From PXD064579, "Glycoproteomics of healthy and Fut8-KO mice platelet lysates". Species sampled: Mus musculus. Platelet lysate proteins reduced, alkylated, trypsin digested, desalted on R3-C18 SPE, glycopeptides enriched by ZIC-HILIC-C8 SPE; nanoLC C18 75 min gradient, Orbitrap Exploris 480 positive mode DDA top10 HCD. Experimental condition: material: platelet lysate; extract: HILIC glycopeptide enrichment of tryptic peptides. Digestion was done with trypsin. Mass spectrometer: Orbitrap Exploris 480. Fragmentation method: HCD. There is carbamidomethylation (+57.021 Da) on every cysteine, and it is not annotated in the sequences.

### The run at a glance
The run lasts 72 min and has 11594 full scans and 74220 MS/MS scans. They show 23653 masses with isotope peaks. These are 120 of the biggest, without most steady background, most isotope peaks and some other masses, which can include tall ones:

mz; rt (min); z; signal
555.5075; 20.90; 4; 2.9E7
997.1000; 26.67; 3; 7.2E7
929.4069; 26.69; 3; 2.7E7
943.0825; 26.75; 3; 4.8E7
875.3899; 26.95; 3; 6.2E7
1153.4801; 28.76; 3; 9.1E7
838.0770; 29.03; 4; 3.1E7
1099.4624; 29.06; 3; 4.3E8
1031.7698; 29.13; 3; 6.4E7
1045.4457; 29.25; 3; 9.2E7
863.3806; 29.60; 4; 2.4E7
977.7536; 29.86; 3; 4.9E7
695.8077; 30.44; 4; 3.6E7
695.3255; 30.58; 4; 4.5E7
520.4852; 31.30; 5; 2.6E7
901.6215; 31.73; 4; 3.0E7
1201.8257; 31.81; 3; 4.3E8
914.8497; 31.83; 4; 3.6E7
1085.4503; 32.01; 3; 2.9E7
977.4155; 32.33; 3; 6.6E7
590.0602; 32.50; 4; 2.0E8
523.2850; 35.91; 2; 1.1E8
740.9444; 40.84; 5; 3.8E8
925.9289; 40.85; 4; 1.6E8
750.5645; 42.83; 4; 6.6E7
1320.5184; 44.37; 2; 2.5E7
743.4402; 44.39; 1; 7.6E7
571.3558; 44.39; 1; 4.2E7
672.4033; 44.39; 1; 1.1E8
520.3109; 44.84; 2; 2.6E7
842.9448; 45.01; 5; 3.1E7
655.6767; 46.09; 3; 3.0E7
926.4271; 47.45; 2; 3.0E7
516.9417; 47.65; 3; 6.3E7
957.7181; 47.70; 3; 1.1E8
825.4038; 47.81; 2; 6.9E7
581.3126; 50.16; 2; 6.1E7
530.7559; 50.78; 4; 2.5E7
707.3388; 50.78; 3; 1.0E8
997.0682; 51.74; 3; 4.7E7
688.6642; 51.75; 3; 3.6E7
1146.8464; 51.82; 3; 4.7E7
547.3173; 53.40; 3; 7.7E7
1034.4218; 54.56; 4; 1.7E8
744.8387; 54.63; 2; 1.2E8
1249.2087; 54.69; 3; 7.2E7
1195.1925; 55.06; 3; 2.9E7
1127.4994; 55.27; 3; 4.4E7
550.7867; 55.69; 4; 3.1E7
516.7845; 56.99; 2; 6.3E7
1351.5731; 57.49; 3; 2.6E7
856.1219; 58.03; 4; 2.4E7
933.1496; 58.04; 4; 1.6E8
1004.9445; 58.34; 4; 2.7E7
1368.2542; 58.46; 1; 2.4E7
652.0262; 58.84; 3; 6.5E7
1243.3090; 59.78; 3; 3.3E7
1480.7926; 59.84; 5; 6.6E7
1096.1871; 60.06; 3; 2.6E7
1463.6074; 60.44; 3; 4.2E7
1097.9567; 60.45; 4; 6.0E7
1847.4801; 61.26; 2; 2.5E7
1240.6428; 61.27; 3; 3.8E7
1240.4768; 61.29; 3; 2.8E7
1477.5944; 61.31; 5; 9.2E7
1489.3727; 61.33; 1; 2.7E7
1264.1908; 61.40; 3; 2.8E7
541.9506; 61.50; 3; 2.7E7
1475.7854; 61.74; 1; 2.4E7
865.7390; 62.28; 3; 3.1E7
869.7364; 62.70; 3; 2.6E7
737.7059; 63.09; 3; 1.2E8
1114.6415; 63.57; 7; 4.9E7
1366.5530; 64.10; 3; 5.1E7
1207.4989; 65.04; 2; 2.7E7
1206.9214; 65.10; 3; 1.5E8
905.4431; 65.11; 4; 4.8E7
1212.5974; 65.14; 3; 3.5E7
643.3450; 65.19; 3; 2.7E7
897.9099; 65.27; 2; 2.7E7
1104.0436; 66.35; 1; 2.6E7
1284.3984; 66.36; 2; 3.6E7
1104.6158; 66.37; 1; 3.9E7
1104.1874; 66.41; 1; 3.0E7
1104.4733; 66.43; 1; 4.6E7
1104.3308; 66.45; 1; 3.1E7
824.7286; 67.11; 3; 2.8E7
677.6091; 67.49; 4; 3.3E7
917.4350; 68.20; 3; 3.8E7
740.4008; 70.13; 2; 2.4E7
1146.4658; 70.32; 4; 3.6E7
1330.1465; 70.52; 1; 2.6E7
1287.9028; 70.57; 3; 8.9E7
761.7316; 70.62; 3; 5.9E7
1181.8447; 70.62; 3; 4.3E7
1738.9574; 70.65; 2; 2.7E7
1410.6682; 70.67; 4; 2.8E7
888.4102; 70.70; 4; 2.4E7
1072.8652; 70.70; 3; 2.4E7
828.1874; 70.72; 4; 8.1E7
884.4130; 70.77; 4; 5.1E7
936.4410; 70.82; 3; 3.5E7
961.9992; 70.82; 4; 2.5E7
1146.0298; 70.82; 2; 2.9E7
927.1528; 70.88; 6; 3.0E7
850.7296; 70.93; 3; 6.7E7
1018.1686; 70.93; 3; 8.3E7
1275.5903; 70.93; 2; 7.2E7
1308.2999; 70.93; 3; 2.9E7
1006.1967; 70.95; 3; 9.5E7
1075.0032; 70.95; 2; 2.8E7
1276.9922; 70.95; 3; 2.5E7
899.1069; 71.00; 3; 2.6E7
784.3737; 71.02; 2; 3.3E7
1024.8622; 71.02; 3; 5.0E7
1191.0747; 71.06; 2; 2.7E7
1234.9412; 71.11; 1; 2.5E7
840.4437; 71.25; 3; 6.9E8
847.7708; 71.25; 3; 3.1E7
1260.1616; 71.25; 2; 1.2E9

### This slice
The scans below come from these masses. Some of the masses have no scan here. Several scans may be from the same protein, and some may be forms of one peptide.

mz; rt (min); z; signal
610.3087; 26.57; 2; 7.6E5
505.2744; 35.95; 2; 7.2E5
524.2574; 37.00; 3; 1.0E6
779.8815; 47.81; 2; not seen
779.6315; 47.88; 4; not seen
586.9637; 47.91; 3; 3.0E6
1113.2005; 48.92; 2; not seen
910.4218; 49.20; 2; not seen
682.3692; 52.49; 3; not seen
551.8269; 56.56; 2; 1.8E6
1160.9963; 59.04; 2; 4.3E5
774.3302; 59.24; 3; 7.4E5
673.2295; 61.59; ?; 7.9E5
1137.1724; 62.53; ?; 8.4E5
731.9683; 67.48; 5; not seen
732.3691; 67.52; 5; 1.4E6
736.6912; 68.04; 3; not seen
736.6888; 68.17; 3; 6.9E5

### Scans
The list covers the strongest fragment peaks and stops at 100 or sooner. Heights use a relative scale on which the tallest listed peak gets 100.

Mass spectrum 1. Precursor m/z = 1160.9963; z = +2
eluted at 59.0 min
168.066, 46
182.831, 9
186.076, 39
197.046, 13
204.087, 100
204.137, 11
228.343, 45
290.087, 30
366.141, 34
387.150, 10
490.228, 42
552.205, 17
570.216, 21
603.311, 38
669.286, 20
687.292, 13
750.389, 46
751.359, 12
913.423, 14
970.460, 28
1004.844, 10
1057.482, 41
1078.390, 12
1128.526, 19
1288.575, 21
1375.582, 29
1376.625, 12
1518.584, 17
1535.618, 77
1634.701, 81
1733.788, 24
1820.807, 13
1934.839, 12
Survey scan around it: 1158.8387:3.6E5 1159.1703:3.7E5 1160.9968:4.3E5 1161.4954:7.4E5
Call: EEQNSVVCSCASGYFLGNDGK
Estimated probability: 0.99
Labelled peaks:
y2	204.137
b3	387.150
y5	490.228
b5-H2O	570.216
y6	603.311
b6-H2O	669.286
b6	687.292
y7	750.389
y8	913.423
y9	970.460
y10	1057.482
y11	1128.526
y12	1288.575
y13	1375.582
y14-NH3	1518.584
y14	1535.618
y15	1634.701
y16	1733.788
y17	1820.807
y18	1934.839

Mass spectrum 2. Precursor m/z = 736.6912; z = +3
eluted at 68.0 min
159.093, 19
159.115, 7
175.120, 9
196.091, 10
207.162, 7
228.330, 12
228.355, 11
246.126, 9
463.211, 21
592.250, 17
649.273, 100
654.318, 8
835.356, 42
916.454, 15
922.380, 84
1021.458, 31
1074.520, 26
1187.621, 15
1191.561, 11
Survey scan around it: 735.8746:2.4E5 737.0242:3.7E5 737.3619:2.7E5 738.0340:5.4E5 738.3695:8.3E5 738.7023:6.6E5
Call: FKNTYYVTGIVSWGEGCAR
Estimated probability: 0.99
Labelled peaks:
immonium W	159.093
y1	175.120
y4	463.211
y5	592.250
y6	649.273
b5	654.318
y7	835.356
b7	916.454
y8	922.380
y9	1021.458
b9	1074.520
b10	1187.621
y11	1191.561

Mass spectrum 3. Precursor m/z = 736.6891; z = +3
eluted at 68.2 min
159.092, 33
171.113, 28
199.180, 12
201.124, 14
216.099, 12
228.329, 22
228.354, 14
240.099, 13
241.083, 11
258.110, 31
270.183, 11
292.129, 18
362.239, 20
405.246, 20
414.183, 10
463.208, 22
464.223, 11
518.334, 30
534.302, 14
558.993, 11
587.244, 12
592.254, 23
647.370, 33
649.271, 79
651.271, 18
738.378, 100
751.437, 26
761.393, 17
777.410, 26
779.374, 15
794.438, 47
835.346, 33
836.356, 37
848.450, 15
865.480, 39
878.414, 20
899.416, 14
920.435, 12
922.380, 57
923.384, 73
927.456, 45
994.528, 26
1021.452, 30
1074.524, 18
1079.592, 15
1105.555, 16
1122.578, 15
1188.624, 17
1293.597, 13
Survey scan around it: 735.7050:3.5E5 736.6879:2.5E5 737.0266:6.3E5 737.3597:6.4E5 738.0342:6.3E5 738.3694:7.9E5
Same precursor as scan 2 and at about the same time. The peaks in common include scan 2's b9, y4, y5, y6, y7, y8 and y9.
Call: FKNTYYVTGIVSWGEGCAR
Estimated probability: 0.90
Labelled peaks:
immonium W	159.092
int. GIV	270.183
y4	463.208
y5	592.254
y6	649.271
y7	835.346
y8	922.380
y9	1021.452
b9	1074.524

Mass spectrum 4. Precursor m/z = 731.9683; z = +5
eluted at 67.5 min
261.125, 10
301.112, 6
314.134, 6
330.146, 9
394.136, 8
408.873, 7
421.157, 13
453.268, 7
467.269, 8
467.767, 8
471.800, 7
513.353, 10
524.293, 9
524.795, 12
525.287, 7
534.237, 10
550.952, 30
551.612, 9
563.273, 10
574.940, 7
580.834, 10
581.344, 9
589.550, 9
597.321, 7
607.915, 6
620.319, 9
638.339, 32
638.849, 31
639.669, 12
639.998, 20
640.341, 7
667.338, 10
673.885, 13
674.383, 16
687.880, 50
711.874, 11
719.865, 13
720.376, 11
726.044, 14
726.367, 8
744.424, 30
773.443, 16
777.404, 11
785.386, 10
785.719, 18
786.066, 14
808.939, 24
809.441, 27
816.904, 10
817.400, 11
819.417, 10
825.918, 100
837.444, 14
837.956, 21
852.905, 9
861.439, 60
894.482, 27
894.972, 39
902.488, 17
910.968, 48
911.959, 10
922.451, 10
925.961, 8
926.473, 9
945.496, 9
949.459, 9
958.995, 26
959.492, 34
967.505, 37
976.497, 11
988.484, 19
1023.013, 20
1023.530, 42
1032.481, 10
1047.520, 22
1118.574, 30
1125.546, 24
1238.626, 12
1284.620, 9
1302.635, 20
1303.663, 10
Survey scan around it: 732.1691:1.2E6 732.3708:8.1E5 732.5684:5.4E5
Call: AVEFKVVETDPSPYCIVAPDTVIHCEGEPIKR
Estimated probability: 0.99
Labelled peaks:
int. PY	261.125
int. TDP	314.134
y4	513.353
int. PYCI	534.237
y14^3	550.952
y9^2	563.273
b6	674.383
y12^2	719.865
b7	773.443
y13^2	777.404
y20^3	785.386
y20^3 M+1	785.719
y14-H2O^2	816.904
y14-NH3^2	817.400
y14^2	825.918
b15-H2O^2	852.905
y15^2	861.439
b8	902.488
y16^2	910.968
b17-H2O^2	958.995
b17-H2O^2 M+1	959.492
y17^2	967.505
y8	988.484
y18^2	1047.520
b10	1118.574
y9	1125.546
y10	1238.626
b12	1302.635

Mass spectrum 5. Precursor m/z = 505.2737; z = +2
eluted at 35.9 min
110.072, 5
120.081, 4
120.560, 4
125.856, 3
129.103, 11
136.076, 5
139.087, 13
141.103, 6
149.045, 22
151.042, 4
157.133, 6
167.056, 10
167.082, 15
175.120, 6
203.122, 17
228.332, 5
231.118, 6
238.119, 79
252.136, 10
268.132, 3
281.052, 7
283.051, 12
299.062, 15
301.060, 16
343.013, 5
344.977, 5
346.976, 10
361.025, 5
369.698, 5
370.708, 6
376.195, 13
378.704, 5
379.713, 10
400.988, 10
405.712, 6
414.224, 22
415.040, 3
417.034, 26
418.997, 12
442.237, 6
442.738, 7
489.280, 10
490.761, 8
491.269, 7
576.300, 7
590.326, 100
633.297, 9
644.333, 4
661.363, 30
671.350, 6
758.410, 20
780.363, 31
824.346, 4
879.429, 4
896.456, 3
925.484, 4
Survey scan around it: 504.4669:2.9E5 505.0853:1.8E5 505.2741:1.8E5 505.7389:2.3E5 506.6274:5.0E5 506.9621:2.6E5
Call: unidentified

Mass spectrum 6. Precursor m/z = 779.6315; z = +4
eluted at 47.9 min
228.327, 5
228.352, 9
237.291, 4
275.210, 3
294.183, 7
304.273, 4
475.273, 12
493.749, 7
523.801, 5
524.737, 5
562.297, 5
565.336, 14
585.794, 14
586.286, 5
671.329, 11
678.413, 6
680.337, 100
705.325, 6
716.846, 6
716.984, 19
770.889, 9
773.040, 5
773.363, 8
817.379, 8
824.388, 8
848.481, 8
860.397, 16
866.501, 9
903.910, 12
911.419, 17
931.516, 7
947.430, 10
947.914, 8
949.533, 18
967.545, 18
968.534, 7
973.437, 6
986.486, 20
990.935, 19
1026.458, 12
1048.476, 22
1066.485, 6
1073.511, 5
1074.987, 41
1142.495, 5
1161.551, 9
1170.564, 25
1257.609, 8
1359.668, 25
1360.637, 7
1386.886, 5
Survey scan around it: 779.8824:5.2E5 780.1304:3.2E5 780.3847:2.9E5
Call: LPGPSLISTTPASSSSSNSSSPSPSDTSSHKK
Estimated probability: 0.90
Labelled peaks:
y2	275.210
y9^2	493.749
b6	565.336
y11^2	585.794
b7	678.413
y22^3	716.984
y15^2	773.363
b9-H2O	848.481
y17^2	860.397
b9	866.501
y18^2	903.910
y19^2	947.430
b10-H2O	949.533
b10	967.545
y9	986.486
y20^2	990.935
y21^2	1026.458
y22-NH3^2	1066.485
y10	1073.511
y22^2	1074.987
y11	1170.564
y12	1257.609

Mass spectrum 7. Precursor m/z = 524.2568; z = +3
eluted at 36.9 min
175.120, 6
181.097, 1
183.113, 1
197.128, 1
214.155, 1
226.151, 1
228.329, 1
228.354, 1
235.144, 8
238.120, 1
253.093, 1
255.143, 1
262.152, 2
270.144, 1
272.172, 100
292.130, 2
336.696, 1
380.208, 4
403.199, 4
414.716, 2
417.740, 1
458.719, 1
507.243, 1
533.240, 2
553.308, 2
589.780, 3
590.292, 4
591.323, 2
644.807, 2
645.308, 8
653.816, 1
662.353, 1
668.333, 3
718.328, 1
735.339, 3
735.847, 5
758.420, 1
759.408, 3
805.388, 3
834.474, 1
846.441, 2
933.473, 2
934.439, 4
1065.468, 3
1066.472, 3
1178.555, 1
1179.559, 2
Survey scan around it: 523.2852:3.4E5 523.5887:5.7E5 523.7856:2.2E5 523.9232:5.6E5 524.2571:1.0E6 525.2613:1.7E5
Call: VYQLMEHDSYKR at M+2
Estimated probability: 0.99
Labelled peaks:
y1	175.120
a2	235.144
y6^2	403.199
y7-H2O^2	458.719
y8^2	533.240
y4	553.308
y9^2	589.780
y10-H2O^2	644.807
y10-NH3^2	645.308
y10^2	653.816
y5	668.333
y11^2	735.339
y11^2 M+1	735.847
y6	805.388
y7	934.439
y8	1065.468
y8 M+1	1066.472
y9	1178.555
y9 M+1	1179.559

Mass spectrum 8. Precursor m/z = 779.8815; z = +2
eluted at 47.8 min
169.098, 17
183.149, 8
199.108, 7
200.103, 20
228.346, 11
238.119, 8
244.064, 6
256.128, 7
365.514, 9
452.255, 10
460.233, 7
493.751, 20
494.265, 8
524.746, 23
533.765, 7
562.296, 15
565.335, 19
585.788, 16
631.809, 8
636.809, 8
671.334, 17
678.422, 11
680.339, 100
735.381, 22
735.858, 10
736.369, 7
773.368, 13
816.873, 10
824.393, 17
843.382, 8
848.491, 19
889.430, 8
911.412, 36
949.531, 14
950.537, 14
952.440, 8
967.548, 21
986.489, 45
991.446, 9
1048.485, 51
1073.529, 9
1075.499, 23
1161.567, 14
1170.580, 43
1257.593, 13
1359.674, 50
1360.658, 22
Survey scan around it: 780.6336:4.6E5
Call: AQPTLHSFDTAQSR
Estimated probability: 0.99
Labelled peaks:
int. PT	199.108
b2	200.103
b5-NH3	494.265
y9^2	524.746
y5	562.296
y11^2	631.809
y12-H2O^2	671.334
y12^2	680.339
b7	735.381
y13-NH3^2	735.858
y7	824.393
y9	1048.485
y10	1161.567
y12	1359.674

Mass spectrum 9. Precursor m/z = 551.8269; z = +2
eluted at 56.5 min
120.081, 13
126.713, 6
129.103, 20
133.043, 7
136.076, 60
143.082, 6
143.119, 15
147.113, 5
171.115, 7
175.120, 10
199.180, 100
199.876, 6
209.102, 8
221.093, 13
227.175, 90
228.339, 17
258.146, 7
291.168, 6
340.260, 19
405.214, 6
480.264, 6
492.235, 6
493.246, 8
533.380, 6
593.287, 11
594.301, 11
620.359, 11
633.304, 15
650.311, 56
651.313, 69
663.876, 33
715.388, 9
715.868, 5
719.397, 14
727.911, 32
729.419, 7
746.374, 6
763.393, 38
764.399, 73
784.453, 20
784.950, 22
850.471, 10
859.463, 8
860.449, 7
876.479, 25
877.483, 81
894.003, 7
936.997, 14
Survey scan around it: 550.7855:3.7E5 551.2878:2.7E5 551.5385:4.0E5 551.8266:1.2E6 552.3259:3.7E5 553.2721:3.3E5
Call: LLLLGTSNSGK
Estimated probability: 0.99
Labelled peaks:
y1-H2O	129.103
y1	147.113
a2	199.180
b2	227.175
y3	291.168
b3	340.260
y4	405.214
y5	492.235
y6	593.287
y7	650.311
y8-NH3	746.374
y8	763.393
y9-NH3	859.463
y9	876.479

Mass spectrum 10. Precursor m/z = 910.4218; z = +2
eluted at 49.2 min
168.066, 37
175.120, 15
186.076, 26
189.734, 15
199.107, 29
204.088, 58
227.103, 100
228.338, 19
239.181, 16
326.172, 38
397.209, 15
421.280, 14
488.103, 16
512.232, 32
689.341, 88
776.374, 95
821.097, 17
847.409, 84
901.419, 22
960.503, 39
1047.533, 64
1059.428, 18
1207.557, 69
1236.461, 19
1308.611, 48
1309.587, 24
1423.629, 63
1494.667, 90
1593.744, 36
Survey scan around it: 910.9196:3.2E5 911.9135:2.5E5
Call: PEVADTCSLASPASVCR
Estimated probability: 0.99
Labelled peaks:
y1	175.120
a2	199.107
b2	227.103
b3	326.172
b4	397.209
b5	512.232
y6	689.341
y7	776.374
y8	847.409
p-H2O^2	901.419
y9	960.503
y10	1047.533
y11	1207.557
y12	1308.611
y13	1423.629
y14	1494.667
y15	1593.744

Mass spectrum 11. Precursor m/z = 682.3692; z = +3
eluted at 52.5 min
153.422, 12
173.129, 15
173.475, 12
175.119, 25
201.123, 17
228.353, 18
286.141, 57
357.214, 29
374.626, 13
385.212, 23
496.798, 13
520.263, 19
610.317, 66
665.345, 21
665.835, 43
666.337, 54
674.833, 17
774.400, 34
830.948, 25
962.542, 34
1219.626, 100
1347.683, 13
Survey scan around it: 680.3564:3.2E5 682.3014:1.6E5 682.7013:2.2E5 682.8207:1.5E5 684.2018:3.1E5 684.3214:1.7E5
Call: LGDVISIQPCPDVKYGKR
Estimated probability: 0.90
Labelled peaks:
int. IS-CO	173.129
y1	175.119
int. IS	201.123
b3	286.141
a4	357.214
b4	385.212
y10^2	610.317
y11-H2O^2	665.345
y11-NH3^2	665.835
y11-NH3^2 M+1	666.337
y13^2	774.400
y14^2	830.948
y8	962.542
y10	1219.626
y11	1347.683

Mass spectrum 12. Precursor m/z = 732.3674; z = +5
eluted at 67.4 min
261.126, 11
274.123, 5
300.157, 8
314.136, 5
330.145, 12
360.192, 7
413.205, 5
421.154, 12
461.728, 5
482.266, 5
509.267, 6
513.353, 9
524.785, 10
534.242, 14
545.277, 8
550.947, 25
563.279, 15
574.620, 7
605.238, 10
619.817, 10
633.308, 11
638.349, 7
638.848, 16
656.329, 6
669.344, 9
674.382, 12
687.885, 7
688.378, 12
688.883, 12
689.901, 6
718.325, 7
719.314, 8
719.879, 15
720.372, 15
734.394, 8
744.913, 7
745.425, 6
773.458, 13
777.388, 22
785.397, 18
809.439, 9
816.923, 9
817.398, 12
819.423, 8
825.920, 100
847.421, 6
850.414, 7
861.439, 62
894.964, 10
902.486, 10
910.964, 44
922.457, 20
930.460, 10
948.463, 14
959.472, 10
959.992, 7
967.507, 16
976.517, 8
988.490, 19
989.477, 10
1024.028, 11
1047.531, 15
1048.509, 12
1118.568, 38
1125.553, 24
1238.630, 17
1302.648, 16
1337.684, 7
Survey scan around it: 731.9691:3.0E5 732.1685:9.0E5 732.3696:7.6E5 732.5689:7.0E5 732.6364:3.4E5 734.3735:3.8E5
Call: AVEFKVVETDPSPYCIVAPDTVIHCEGEPIKR at M+2
Estimated probability: 0.99
Labelled peaks:
int. PY	261.126
int. CI	274.123
b3	300.157
int. TDP	314.136
int. PDTV	413.205
int. PYC	421.154
y4	513.353
int. PYCI	534.242
y14^3	550.947
y9^2	563.279
y15^3	574.620
int. PSPYC	605.238
y10^2	619.817
int. PYCIV	633.308
y11^2	669.344
b6	674.382
int. PSPYCI	718.325
y12^2	719.879
b7	773.458
y13^2	777.388
y20^3	785.397
y14-H2O^2	816.923
y14-NH3^2	817.398
y14^2	825.920
y15^2	861.439
b8	902.486
y16^2	910.964
b17-NH3^2	959.472
y17^2	967.507
y8	988.490
y18^2	1047.531
b28^3	1048.509
b10	1118.568
y9	1125.553
y10	1238.630
b12	1302.648
y11	1337.684

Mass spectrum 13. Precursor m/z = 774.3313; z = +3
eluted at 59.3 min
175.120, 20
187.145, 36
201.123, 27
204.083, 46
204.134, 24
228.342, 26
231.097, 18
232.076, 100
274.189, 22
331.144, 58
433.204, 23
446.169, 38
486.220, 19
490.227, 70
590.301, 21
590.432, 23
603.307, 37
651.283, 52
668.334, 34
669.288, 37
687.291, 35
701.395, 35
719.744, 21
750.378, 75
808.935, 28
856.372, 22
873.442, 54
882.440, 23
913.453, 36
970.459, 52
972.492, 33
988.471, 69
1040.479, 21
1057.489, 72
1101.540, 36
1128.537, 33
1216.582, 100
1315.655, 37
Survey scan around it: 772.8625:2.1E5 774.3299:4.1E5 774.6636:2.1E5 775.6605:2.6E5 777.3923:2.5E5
Same neutral mass as scan 1, in a different charge state and at about the same time. The peaks in common include that scan's b6, y2, y5, y6, y7, y9, y10 and y11.
Call: EEQNSVVCSCASGYFLGNDGK
Estimated probability: 0.99
Labelled peaks:
y2	204.134
a2	231.097
y4	433.204
y5	490.227
y6	603.307
b6-H2O	669.288
b6	687.291
y7	750.378
y8	913.453
y9	970.459
y10-NH3	1040.479
y10	1057.489
y11	1128.537

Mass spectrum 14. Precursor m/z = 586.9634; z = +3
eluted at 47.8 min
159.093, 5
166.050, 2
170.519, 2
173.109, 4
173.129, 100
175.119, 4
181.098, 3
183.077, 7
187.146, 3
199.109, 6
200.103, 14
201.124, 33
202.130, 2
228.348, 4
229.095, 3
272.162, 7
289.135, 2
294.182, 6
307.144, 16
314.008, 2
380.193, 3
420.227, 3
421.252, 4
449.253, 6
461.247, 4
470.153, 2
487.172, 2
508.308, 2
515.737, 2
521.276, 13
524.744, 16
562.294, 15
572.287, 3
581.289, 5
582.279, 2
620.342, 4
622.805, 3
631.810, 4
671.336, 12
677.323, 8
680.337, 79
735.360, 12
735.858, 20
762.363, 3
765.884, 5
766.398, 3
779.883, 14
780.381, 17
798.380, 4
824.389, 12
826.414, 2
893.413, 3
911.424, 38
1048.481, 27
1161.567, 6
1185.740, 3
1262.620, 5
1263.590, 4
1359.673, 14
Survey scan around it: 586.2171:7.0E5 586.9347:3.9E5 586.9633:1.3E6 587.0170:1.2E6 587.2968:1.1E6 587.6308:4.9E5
Relative to scan 8, the neutral mass is about 200.12 Da heavier. Shared peaks include scan 8's y5, y7, y9, y9^2, y10, y11^2, y12 and y12^2.
Call: SIAQPTLHSFDTAQSR
Estimated probability: 0.99
Labelled peaks:
a2	173.129
y1	175.119
int. PT-H2O	181.098
int. PT	199.109
int. AQ	200.103
b2	201.124
b2 M+1	202.130
b3	272.162
int. PTLH	449.253
y4	461.247
y9-H2O^2	515.737
y9^2	524.744
y5	562.294
y10-H2O^2	572.287
y10^2	581.289
y11-H2O^2	622.805
y11^2	631.810
y12-H2O^2	671.336
y6	677.323
y12^2	680.337
y13-H2O^2	735.360
y13-NH3^2	735.858
y14^2	779.883
y14^2 M+1	780.381
y7	824.389
y8-H2O	893.413
y8	911.424
y9	1048.481
y10	1161.567
y11	1262.620
y12	1359.673

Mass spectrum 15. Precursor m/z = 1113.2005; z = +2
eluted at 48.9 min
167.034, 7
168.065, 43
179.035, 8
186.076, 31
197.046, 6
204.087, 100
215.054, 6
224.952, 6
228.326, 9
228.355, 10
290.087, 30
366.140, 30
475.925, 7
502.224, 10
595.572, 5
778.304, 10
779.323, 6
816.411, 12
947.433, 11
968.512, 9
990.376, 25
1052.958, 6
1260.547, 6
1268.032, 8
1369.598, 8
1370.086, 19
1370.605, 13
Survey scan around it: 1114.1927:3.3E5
Call: not identified

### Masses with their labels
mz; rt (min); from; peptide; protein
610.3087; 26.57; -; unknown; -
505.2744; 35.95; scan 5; unknown; -
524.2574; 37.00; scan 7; VYQLMEHDSYKR at M+2; Rgs18
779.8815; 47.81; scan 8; AQPTLHSFDTAQSR; Rgs18
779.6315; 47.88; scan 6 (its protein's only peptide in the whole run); LPGPSLISTTPASSSSSNSSSPSPSDTSSHKK; Smtn (rests on one peptide)
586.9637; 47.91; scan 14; SIAQPTLHSFDTAQSR; Rgs18
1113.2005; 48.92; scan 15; unknown; -
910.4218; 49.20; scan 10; PEVADTCSLASPASVCR; Lta4h
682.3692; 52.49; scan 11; LGDVISIQPCPDVKYGKR; Vcp
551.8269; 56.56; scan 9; LLLLGTSNSGK; Gnaz
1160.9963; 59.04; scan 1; EEQNSVVCSCASGYFLGNDGK; F10
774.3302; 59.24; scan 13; EEQNSVVCSCASGYFLGNDGK; F10
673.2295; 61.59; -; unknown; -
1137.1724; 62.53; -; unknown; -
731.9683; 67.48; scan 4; AVEFKVVETDPSPYCIVAPDTVIHCEGEPIKR; Vcp
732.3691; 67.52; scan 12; AVEFKVVETDPSPYCIVAPDTVIHCEGEPIKR at M+2; Vcp
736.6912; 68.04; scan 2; FKNTYYVTGIVSWGEGCAR; F10
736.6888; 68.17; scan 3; FKNTYYVTGIVSWGEGCAR; F10

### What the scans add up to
- Scans 1, 2, 3 and 13: 2 peptides of Coagulation factor X (F10, O88947). These scans cover residues 142-162 and 424-442 of its 481 residues.
- Scans 4, 11 and 12: 2 peptides of Transitional endoplasmic reticulum ATPase (Vcp, Q01853). These scans cover residues 96-113 and 160-191 of its 806 residues.
- Scans 7, 8 and 14: 3 peptides of Regulator of G-protein signaling 18 (Rgs18, Q99PG4). These scans cover residues 164-191 of its 235 residues.